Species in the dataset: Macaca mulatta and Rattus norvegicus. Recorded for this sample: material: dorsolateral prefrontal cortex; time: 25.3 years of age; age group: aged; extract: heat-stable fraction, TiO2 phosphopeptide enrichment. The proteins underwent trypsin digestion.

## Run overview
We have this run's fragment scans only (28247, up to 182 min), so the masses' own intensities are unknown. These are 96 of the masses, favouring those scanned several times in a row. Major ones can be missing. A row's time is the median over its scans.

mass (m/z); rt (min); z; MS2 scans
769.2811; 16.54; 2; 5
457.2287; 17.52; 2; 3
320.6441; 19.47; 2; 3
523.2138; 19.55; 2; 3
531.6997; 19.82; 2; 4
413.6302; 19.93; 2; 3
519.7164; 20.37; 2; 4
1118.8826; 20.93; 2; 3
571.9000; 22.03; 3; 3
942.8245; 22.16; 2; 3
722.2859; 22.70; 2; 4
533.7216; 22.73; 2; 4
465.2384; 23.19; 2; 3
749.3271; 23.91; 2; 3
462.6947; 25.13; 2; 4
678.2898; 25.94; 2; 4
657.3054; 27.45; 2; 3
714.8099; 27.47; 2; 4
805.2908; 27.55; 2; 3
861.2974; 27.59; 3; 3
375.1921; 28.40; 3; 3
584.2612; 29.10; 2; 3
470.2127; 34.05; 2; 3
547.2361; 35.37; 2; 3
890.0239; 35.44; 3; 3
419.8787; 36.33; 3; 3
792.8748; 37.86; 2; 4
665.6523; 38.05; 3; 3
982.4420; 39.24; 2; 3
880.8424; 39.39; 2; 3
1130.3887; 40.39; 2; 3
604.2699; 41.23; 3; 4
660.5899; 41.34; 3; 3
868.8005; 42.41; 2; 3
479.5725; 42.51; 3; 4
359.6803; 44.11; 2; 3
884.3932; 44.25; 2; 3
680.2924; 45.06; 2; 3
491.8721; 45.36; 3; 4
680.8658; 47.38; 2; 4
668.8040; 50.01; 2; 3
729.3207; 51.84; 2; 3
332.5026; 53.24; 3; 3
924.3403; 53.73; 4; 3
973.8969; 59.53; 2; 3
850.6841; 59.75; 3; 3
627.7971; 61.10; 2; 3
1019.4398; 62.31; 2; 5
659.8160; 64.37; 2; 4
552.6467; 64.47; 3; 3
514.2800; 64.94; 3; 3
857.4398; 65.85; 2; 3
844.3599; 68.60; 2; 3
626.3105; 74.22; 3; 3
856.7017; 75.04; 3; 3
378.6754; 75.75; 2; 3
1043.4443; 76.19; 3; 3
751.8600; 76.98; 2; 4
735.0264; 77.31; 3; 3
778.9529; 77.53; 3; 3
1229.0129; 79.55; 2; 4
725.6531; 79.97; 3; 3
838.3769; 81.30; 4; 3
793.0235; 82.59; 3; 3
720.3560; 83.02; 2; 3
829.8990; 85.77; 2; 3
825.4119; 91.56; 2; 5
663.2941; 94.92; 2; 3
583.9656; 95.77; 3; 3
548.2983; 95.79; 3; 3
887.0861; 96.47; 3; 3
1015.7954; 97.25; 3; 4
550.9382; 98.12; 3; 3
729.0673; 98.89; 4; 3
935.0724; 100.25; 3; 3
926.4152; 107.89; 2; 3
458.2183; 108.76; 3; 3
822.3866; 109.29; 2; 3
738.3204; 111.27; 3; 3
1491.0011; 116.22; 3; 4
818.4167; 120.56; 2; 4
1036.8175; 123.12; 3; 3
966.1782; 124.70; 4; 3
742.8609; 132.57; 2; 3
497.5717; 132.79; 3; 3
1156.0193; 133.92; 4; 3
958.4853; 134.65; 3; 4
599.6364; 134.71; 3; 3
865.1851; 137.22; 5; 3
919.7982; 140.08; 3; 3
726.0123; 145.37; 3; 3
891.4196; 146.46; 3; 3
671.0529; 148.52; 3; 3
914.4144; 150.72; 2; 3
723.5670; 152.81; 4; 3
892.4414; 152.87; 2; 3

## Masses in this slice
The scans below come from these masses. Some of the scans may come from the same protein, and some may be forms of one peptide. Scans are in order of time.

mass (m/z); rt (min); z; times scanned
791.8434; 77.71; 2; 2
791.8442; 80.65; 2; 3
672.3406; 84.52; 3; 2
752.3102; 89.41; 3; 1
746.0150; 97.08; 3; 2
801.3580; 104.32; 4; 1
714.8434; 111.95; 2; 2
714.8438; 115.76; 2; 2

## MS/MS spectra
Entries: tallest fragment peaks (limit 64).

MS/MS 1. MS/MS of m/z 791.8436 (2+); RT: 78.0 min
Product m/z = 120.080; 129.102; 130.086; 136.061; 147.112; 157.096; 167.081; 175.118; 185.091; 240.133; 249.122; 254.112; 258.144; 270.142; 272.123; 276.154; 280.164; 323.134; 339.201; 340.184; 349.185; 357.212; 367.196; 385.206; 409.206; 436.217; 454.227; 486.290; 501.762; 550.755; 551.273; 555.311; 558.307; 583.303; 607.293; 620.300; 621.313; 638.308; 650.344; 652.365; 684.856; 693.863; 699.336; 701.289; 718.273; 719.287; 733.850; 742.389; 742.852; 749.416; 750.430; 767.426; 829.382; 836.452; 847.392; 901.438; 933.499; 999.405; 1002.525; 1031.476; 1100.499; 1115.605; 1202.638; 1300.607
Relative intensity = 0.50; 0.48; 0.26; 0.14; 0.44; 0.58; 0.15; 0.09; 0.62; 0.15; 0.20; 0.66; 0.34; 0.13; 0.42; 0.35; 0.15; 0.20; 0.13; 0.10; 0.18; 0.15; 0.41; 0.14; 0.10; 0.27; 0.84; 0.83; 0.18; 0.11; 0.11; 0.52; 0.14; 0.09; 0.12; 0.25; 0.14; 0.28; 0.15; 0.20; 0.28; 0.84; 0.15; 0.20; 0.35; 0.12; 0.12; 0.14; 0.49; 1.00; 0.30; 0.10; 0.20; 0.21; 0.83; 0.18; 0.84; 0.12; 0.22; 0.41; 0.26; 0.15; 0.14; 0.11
Peak labels:
ion	m/z
y1 +K	147.112
y2 +E	276.154
y4 +PI	486.290
y7 +PPS(+79.97)	847.392
y9 +PS	1031.476
b2 +SP	185.091
b3 +S	272.123
b4 +L	385.206
y1-H2O	129.102
y1-NH3	130.086
y2-H2O	258.144
y5-H3PO4	555.311
y6-H3PO4	652.365
y7-H3PO4	749.416
y7-H2O	829.382
y8-H3PO4	836.452
y9-H3PO4	933.499
y10-H3PO4	1100.499
y10-H3PO4(2+)	550.755
y11-H3PO4(2+)	607.293
y12-H3PO4	1300.607
y13-H3PO4(2+)	699.336
b2-H2O	167.081
b3-H2O	254.112
b4-H2O	367.196
b5-H3PO4	454.227
b7-H3PO4	638.308
b7-H2O	718.273
b10-H3PO4	999.405
a2	157.096
a4	357.212
precursor-H3PO4(2+)	742.852
internal PIE	340.184
internal PPS(+79.97)PIE	701.289
ID: SPSLS(+79.97)PSPPS(+79.97)PIEK
Confidence in the match: 0.50
Other possibilities: SPSLS(+79.97)PSPPS(+79.97)PLEK (prob. 0.50)
The sequence fits with Ile and with Leu.

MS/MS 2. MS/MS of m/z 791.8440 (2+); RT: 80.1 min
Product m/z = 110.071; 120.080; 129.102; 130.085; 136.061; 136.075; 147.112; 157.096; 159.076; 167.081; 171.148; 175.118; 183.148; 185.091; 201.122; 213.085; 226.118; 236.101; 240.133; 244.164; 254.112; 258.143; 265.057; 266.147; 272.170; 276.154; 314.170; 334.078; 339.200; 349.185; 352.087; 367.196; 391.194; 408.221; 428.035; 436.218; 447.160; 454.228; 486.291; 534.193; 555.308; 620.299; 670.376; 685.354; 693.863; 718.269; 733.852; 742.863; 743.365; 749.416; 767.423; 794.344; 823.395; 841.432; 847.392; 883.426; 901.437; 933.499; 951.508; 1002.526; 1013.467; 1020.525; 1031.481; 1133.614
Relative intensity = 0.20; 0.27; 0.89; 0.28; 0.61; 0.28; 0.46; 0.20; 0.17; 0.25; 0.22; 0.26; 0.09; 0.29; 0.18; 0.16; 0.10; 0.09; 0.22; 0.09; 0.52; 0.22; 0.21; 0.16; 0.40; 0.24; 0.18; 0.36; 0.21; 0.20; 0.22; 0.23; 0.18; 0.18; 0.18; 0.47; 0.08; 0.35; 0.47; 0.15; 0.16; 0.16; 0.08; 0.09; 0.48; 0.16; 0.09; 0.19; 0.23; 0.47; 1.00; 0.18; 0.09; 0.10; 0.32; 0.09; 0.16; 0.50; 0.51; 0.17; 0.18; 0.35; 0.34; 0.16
Peak labels:
ion	m/z
y1 +K	147.112
y2 +E	276.154
y4 +PI	486.291
y7 +PPS(+79.97)	847.392
y9 +PS	1031.481
b2 +S(+79.97)P	265.057
b3 +S	352.087
y1-H2O	129.102
y1-NH3	130.085
y2-H2O	258.143
y5-H3PO4	555.308
y7-H3PO4	749.416
y9-H3PO4	933.499
y9-H2O	1013.467
y10-H3PO4	1020.525
y11-H3PO4	1133.614
b2-H3PO4	167.081
b3-H3PO4	254.112
b3-H2O	334.078
b4-H3PO4	367.196
b4-H2O	447.160
b5-H3PO4	454.228
b5-H2O	534.193
b7-H2O	718.269
internal PS-CO	157.096
internal PS	185.091
internal SL	201.122
ID: S(+79.97)PSLSPSPPS(+79.97)PIEK
Confidence in the match: 0.45
Other possibilities: S(+79.97)PSLSPS(+79.97)PPSPIEK (prob. 0.30); S(+79.97)PSLS(+79.97)PSPPSPIEK (prob. 0.10)
Same sequence; the site is what is uncertain.

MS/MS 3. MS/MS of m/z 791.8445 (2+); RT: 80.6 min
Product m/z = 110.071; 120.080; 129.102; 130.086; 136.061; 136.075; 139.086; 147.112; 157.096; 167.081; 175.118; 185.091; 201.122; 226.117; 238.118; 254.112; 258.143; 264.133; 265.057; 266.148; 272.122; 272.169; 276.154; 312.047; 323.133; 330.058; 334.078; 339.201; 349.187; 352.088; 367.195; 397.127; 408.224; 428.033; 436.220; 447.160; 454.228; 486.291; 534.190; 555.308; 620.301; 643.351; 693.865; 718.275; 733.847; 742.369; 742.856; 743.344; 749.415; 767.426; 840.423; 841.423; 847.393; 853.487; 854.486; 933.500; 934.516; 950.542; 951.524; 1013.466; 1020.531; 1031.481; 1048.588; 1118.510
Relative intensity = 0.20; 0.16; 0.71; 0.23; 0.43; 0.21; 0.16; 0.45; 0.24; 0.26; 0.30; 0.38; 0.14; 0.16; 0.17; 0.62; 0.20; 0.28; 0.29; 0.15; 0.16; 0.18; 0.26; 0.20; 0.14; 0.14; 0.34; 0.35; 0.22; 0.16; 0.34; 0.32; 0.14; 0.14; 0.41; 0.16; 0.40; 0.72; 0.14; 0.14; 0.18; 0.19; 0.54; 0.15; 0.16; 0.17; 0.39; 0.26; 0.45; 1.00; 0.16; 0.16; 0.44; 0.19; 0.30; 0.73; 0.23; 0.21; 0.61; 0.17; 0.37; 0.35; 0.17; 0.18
Peak labels:
ion	m/z
y1 +K	147.112
y2 +E	276.154
y4 +PI	486.291
y7 +PPS(+79.97)	847.393
y9 +PS	1031.481
y10 +S	1118.510
b2 +S(+79.97)P	265.057
b3 +S	352.088
y1-H2O	129.102
y1-NH3	130.086
y2-H2O	258.143
y5-H3PO4	555.308
y7-H3PO4	749.415
y9-H3PO4	933.500
y9-H2O	1013.466
y10-H3PO4	1020.531
b2-H3PO4	167.081
b3-H3PO4	254.112
b3-H2O	334.078
b4-H3PO4	367.195
b4-H2O	447.160
b5-H3PO4	454.228
b5-H2O	534.190
b7-H2O	718.275
precursor-H3PO4(2+)	742.856
internal PS-CO	157.096
internal PS	185.091
internal SL	201.122
internal SPS	272.122
ID: S(+79.97)PSLSPSPPS(+79.97)PIEK
Confidence in the match: 0.75
Other possibilities: SPS(+79.97)LSPSPPS(+79.97)PIEK (prob. 0.20)
Same sequence; the site is what is uncertain.

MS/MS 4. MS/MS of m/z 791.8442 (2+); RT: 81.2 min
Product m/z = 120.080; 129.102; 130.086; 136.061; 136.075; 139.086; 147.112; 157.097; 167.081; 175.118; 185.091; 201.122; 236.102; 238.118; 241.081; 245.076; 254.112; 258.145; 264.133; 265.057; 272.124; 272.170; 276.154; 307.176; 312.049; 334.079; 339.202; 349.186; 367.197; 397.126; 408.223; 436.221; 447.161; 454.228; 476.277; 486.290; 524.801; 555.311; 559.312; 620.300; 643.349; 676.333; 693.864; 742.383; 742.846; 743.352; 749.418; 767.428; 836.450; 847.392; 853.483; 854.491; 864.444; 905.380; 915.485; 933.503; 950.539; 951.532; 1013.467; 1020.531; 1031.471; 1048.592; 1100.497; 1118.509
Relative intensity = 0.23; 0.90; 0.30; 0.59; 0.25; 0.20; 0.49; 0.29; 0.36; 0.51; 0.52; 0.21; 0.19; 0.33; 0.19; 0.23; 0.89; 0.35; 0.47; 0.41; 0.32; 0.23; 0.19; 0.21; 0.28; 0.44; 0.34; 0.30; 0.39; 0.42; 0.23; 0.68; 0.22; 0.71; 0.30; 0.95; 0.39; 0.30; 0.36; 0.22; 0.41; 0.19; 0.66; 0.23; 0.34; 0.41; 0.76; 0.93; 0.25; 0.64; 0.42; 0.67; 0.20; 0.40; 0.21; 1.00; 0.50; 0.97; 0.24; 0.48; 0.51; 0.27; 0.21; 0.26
Peak labels:
ion	m/z
y1 +K	147.112
y2 +E	276.154
y4 +PI	486.290
y7 +PPS(+79.97)	847.392
y9 +PS	1031.471
y10 +S	1118.509
b2 +S(+79.97)P	265.057
y1-H2O	129.102
y1-NH3	130.086
y2-H2O	258.145
y5-H3PO4	555.311
y7-H3PO4	749.418
y8-H3PO4	836.450
y9-H3PO4	933.503
y9-H2O	1013.467
y10-H3PO4	1020.531
y10-H2O	1100.497
b2-H3PO4	167.081
b3-H3PO4	254.112
b3-H2O	334.079
b4-H3PO4	367.197
b4-H2O	447.161
b5-H3PO4	454.228
precursor-H3PO4(2+)	742.846
internal PS-CO	157.097
internal PS	185.091
internal SL	201.122
internal SPS	272.124
precursor-H3PO4(2+) isotope	743.352
ID: S(+79.97)PSLSPSPPS(+79.97)PIEK
Confidence in the match: 0.80
Other possibilities: SPS(+79.97)LSPSPPS(+79.97)PIEK (prob. 0.15)
Same sequence; the site is what is uncertain.

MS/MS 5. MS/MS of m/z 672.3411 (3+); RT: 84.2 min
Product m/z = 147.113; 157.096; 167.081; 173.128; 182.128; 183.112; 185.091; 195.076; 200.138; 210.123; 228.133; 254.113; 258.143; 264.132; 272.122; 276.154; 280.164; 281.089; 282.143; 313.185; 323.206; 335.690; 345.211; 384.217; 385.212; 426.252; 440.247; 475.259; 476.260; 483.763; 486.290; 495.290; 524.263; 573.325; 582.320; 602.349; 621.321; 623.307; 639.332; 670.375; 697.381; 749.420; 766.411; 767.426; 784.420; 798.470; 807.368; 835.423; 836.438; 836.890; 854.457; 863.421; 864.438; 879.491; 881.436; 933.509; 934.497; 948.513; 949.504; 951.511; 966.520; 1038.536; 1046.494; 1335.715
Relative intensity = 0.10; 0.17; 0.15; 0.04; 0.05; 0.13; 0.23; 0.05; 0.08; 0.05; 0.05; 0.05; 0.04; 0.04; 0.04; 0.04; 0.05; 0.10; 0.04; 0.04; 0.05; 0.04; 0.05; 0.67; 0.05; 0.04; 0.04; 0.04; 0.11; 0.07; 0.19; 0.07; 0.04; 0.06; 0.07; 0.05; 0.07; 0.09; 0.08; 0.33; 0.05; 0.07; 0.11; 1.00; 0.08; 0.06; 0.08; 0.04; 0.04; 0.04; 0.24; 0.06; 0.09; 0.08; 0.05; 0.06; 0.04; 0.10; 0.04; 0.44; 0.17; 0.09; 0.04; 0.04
Peak labels:
ion	m/z
y1 +K	147.113
y2 +E	276.154
y4 +PL	486.290
y5 +S	573.325
y6 +P	670.375
y6(2+)	335.690
y7 +P	767.426
y7(2+)	384.217
y8 +S	854.457
y9 +P	951.511
y9(2+)	476.260
y10 +S	1038.536
y13 +PSL	1335.715
b2 +LS(+79.97)	281.089
y2-H2O	258.143
y7-H2O	749.420
y8-H2O	836.438
y9-H2O	933.509
b2-H3PO4	183.112
b3-H3PO4	280.164
b5-H3PO4	495.290
b6-H3PO4	582.320
b8-H3PO4	766.411
b9-H3PO4	879.491
b9-H3PO4(2+)	440.247
b10-H3PO4	966.520
b10-H2O	1046.494
b10-H3PO4(2+)	483.763
internal PS-CO	157.096
internal PS-H2O	167.081
internal PS	185.091
internal SPS-H2O	254.113
internal PSP-H2O	264.132
internal SPS	272.122
internal PSP	282.143
internal PSK	313.185
internal PPSPLE	621.321
ID: LS(+79.97)PSKSPSLSPSPPSPLEK
Confidence in the match: 0.95

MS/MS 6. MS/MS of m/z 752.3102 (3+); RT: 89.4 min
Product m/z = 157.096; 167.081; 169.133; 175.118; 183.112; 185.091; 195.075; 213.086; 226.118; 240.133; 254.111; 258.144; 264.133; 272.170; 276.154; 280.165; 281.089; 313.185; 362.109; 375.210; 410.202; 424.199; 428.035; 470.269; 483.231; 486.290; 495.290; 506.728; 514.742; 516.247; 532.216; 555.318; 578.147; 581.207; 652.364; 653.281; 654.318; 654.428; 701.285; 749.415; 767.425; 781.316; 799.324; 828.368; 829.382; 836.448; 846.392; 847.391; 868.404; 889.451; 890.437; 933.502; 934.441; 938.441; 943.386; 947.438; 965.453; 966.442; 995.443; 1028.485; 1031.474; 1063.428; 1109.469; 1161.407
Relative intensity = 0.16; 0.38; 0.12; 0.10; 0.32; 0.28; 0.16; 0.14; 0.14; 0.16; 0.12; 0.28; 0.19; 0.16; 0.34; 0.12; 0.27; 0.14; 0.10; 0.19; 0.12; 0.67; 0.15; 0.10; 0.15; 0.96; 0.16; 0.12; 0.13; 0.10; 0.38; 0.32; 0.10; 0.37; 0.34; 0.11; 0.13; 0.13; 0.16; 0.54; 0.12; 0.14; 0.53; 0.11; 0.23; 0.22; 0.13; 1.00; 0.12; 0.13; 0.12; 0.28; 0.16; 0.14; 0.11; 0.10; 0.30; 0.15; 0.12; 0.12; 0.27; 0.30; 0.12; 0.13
Peak labels:
ion	m/z
y2 +EK	276.154
y4 +PL	486.290
y5 +S(+79.97)	653.281
y7 +PP	847.391
y7(2+)	424.199
y9 +PS	1031.474
y9(2+)	516.247
b2 +LS(+79.97)	281.089
y2-H2O	258.144
y6-H3PO4	652.364
y7-H3PO4	749.415
y7-H2O	829.382
y7-H3PO4(2+)	375.210
y8-H3PO4	836.448
y9-H3PO4	933.502
b2-H3PO4	183.112
b3-H3PO4	280.165
b5-H3PO4	495.290
internal PS-CO	157.096
internal PS-H2O	167.081
internal PS	185.091
internal PSK	313.185
internal PPS(+79.97)	362.109
internal PPS(+79.97)PLE	701.285
ID: LS(+79.97)PSKS(+79.97)PSLS(+79.97)PSPPS(+79.97)PLEK
Confidence in the match: 0.50
Other possibilities: LS(+79.97)PSKSPS(+79.97)LS(+79.97)PSPPS(+79.97)PLEK (prob. 0.20); LS(+79.97)PSKS(+79.97)PS(+79.97)LSPSPPS(+79.97)PLEK (prob. 0.20)
Same sequence; the site is what is uncertain.

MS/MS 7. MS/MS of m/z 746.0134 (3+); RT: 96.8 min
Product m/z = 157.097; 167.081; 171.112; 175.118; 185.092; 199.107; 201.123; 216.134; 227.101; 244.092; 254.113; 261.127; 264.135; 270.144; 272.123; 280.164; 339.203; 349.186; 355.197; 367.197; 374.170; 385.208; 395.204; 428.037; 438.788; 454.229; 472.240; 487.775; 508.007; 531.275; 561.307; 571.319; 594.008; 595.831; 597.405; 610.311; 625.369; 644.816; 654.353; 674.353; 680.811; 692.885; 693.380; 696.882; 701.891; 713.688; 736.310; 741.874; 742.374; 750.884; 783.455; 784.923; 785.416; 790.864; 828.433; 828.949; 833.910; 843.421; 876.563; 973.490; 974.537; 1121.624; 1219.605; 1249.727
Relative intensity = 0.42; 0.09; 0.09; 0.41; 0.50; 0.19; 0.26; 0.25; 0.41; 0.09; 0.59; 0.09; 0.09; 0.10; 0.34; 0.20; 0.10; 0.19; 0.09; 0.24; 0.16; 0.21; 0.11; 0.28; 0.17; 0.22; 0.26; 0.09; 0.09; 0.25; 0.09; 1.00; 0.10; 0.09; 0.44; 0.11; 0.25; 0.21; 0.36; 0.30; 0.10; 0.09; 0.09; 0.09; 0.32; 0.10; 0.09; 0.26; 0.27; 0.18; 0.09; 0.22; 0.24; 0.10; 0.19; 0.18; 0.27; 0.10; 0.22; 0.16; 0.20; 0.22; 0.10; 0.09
Peak labels:
ion	m/z
y1 +R	175.118
y5	571.319
y10	1219.605
y10(2+)	610.311
y13(2+) +PPS(+79.97)	790.864
b2 +SP	185.092
b3 +S	272.123
b4 +L	385.208
b5 +S	472.240
y6-H3PO4	654.353
y10-H3PO4	1121.624
y11-H3PO4(2+)	644.816
y13-H3PO4(2+)	741.874
y15-H3PO4(2+)	833.910
b2-H2O	167.081
b3-H2O	254.113
b4-H2O	367.197
b5-H2O	454.229
a2	157.097
internal LG	171.112
internal SL	201.123
y13-H3PO4(2+) isotope	742.374
ID: SPSLSPSPPS(+79.97)PIEKT(+79.97)PLGER
Confidence in the match: 0.85
Other possibilities: SPSLSPS(+79.97)PPSPIEKT(+79.97)PLGER (prob. 0.05); SPSLSPS(+79.97)PPSPLEKT(+79.97)PLGER (prob. 0.05)

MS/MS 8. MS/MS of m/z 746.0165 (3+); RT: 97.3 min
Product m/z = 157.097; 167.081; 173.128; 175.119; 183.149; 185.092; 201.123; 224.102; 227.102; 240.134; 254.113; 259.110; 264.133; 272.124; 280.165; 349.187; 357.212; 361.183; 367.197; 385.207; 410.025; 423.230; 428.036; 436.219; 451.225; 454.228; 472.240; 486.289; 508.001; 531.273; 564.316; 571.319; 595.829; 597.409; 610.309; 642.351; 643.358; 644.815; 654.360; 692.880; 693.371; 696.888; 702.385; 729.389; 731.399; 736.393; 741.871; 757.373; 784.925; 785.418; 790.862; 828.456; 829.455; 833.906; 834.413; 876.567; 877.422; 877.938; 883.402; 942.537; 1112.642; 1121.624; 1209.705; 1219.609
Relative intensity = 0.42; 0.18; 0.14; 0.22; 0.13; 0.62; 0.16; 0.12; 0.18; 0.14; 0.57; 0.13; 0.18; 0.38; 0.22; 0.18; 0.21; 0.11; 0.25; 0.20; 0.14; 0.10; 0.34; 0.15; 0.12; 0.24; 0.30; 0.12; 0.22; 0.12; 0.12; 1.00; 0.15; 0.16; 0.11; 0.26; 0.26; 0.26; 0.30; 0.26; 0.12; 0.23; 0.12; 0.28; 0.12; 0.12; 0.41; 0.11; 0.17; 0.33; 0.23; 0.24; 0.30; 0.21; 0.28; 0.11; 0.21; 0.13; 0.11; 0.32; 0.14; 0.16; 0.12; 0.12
Peak labels:
ion	m/z
y1 +R	175.119
y3 +GE	361.183
y5 +PL	571.319
y10	1219.609
y10(2+)	610.309
y13(2+) +PPS(+79.97)	790.862
b2 +SP	185.092
b3 +S	272.124
b4 +L	385.207
b5 +S	472.240
y6-H3PO4	654.360
y10-H3PO4	1121.624
y11-H3PO4(2+)	644.815
y13-H3PO4(2+)	741.871
y15-H3PO4(2+)	833.906
y16-H3PO4(2+)	877.422
b2-H2O	167.081
b3-H2O	254.113
b4-H2O	367.197
b5-H2O	454.228
a2	157.097
a4	357.212
internal SL-CO	173.128
internal SL	201.123
y15-H3PO4(2+) isotope	834.413
ID: SPSLSPSPPS(+79.97)PIEKT(+79.97)PLGER
Confidence in the match: 0.50
Other possibilities: SPSLSPSPPS(+79.97)PLEKT(+79.97)PLGER (prob. 0.50)
The sequence fits with Ile and with Leu.

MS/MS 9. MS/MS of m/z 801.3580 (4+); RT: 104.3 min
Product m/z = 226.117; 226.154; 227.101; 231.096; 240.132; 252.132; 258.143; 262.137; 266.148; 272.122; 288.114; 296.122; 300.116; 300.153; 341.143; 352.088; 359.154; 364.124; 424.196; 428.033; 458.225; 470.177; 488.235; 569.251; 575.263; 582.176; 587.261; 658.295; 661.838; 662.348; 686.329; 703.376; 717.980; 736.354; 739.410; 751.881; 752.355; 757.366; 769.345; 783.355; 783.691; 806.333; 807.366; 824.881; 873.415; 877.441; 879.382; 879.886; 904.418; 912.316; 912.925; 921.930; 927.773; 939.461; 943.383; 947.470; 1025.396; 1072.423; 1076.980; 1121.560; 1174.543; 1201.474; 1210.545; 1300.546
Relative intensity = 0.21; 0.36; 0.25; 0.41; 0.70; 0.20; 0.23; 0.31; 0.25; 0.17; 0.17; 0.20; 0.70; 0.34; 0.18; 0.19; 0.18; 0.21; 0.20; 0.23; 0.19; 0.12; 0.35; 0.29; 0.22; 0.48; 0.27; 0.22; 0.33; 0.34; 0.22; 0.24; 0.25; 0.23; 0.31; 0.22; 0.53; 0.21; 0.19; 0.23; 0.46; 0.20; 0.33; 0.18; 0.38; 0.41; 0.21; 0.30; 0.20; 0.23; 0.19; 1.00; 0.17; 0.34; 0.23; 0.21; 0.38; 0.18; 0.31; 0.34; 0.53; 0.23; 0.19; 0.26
Peak labels:
ion	m/z
y2 +DK	262.137
y4 +PE	488.235
y5 +S	575.263
y7 +C(+57.02)A	806.333
y8 +H	943.383
y9 +E	1072.423
y10 +E	1201.474
y11 +V	1300.546
y15(2+)	879.382
b3 +VSA	258.143
b5 +EA	458.225
b6 +E	587.261
b7 +V	686.329
b8 +A	757.366
y21-H3PO4(2+)	1174.543
b3-H2O	240.132
b6-H2O	569.251
internal AEA	272.122
internal SAE	288.114
internal AEV	300.153
internal TQE-H2O	341.143
internal TQE	359.154
internal PVS(+79.97)	364.124
y15(2+) isotope	879.886
ID: VSAEAEVAPVS(+79.97)PEVTQEVVEEHC(+57.02)ASPEDK
Confidence in the match: 0.98

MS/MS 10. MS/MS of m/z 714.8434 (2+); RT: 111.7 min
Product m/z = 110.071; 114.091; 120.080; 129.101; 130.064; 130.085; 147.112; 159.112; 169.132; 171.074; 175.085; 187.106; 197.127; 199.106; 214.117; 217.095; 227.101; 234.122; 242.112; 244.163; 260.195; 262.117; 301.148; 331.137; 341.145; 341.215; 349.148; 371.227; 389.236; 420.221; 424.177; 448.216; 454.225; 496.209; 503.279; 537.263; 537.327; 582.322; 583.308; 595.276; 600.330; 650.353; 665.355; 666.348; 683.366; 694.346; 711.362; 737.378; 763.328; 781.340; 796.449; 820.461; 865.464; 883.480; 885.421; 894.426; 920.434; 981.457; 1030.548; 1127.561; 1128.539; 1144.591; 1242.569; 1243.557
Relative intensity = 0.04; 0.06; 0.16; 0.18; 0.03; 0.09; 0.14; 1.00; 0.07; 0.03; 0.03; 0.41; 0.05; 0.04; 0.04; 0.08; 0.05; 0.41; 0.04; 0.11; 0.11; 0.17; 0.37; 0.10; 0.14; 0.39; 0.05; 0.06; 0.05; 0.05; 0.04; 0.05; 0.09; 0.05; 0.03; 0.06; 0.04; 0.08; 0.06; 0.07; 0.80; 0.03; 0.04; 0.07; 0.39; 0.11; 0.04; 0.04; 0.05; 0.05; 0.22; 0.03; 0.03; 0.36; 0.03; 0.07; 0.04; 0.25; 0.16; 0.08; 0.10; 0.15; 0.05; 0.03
Peak labels:
ion	m/z
y1 +K	147.112
y2 +I	260.195
y3 +E	389.236
y4 +N	503.279
y5 +P	600.330
y6 +T(+79.97)	781.340
y7 +L	894.426
y8 +S	981.457
y10 +NF	1242.569
b2 +SV	187.106
b3 +N	301.148
b4 +F	448.216
y1-H2O	129.101
y1-NH3	130.085
y3-H2O	371.227
y5-H2O	582.322
y5-NH3	583.308
y6-H3PO4	683.366
y6-H2O	763.328
y7-H3PO4	796.449
y8-H3PO4	883.480
y9-H3PO4	1030.548
y10-H3PO4	1144.591
a2	159.112
a4	420.221
internal VN	214.117
internal NF-CO	234.122
internal NF	262.117
internal NFS-H2O	331.137
internal PNE	341.145
internal NFS	349.148
internal PNEI	454.225
Imm-F	120.080
ID: SVNFSLT(+79.97)PNEIK
Confidence in the match: 0.99

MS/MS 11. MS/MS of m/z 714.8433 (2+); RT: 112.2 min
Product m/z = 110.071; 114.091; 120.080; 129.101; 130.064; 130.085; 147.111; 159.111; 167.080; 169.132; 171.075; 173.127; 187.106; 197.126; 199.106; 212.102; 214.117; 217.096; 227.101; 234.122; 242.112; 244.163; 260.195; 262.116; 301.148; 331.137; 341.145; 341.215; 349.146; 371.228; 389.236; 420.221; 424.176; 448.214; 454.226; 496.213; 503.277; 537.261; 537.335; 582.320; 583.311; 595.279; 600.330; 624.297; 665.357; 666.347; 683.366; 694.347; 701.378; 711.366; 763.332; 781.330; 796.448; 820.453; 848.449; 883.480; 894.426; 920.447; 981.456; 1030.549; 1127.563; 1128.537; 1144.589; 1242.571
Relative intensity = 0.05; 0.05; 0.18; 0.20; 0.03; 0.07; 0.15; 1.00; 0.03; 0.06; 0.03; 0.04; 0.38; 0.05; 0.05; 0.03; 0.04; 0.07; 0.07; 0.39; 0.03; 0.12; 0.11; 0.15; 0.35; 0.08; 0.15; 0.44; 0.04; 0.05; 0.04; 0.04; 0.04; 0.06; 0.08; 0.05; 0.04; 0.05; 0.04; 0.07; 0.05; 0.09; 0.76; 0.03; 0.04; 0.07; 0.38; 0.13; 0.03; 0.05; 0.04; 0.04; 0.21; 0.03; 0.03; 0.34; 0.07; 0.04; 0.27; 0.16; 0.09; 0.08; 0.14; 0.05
The same precursor as scan 10. Shared peaks include that scan's y1, y2, y3, y4, y5, y7, y8 and y10.
Peak labels:
ion	m/z
y1 +K	147.111
y2 +I	260.195
y3 +E	389.236
y4 +N	503.277
y5 +P	600.330
y7 +LT(+79.97)	894.426
y8 +S	981.456
y10 +NF	1242.571
b2 +SV	187.106
b3 +N	301.148
b4 +F	448.214
y1-H2O	129.101
y1-NH3	130.085
y3-H2O	371.228
y5-H2O	582.320
y6-H3PO4	683.366
y6-H2O	763.332
y7-H3PO4	796.448
y8-H3PO4	883.480
y9-H3PO4	1030.549
y10-H3PO4	1144.589
a2	159.111
a4	420.221
internal PN	212.102
internal VN	214.117
internal NF-CO	234.122
internal NF	262.116
internal NFS-H2O	331.137
internal PNE	341.145
internal NFS	349.146
internal PNEI	454.226
Imm-F	120.080
ID: SVNFSLT(+79.97)PNEIK
Confidence in the match: 0.99

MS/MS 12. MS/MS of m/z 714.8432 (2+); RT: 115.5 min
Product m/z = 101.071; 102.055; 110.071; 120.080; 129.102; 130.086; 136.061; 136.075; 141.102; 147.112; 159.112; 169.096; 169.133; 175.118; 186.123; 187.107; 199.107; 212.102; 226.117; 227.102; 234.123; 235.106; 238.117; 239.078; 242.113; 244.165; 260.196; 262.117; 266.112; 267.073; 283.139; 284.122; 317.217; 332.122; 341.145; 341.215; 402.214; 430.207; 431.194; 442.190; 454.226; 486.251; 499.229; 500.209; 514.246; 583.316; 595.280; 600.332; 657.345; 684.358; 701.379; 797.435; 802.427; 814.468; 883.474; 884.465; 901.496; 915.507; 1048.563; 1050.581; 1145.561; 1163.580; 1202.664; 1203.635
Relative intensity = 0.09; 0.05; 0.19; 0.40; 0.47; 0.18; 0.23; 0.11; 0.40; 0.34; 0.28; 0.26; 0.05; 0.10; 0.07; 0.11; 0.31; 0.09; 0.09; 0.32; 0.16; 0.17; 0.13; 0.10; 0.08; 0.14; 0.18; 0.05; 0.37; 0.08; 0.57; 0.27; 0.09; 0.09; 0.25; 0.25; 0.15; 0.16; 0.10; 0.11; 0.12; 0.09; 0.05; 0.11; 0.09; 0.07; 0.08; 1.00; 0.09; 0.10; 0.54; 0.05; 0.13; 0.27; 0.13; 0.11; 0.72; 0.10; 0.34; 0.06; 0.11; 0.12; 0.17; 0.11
The same precursor as scan 11, but 3 min later. A modification may sit on another residue here, which would move the fragments between the two sites. Shared peaks include scan 11's y1, y2 and y5.
Peak labels:
ion	m/z
y1 +K	147.112
y2 +I	260.196
y5 +PNE	600.332
y6 +T	701.379
y7 +L	814.468
y8 +S	901.496
y9 +F	1048.563
b2 +S(+79.97)V	267.073
y1-H2O	129.102
y1-NH3	130.086
y4-NH3	486.251
y6-NH3	684.358
y7-NH3	797.435
y8-NH3	884.465
b2-H3PO4	169.096
b3-H3PO4	283.139
b4-H3PO4	430.207
a2	239.078
internal TP	199.107
internal PN	212.102
internal NF-CO	234.123
internal FS	235.106
internal NF	262.117
internal PNE	341.145
internal TPNE	442.190
internal PNEI	454.226
Imm-E	102.055
Imm-F	120.080
ID: S(+79.97)VNFSLTPNEIK
Confidence in the match: 0.99

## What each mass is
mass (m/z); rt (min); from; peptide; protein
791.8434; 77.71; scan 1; SPSLS(+79.97)PSPPS(+79.97)PIEK (I or L uncertain); Microtubule-associated protein 1B (G7MU92)
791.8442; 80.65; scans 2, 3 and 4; S(+79.97)PSLSPSPPS(+79.97)PIEK (site uncertain); Microtubule-associated protein 1B (G7MU92)
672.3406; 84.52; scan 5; LS(+79.97)PSKSPSLSPSPPSPLEK; Microtubule-associated protein 1B (G7MU92)
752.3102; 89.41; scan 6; LS(+79.97)PSKS(+79.97)PSLS(+79.97)PSPPS(+79.97)PLEK (site uncertain); Microtubule-associated protein 1B (G7MU92)
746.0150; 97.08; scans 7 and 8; SPSLSPSPPS(+79.97)PIEKT(+79.97)PLGER (site uncertain); Microtubule-associated protein 1B (G7MU92)
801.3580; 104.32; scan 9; VSAEAEVAPVS(+79.97)PEVTQEVVEEHC(+57.02)ASPEDK; Microtubule-associated protein 1B (G7MU92)
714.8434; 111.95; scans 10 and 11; SVNFSLT(+79.97)PNEIK; Microtubule-associated protein 1B (G7MU92)
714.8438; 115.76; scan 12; S(+79.97)VNFSLTPNEIK; Microtubule-associated protein 1B (G7MU92)

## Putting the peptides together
- Scans 1, 2, 3, 4, 5, 6, 7, 8, 9, 10, 11 and 12: 5 peptides of Microtubule-associated protein 1B (EGK_16567, G7MU92). These scans cover residues 1251-1316 of its 2468 residues.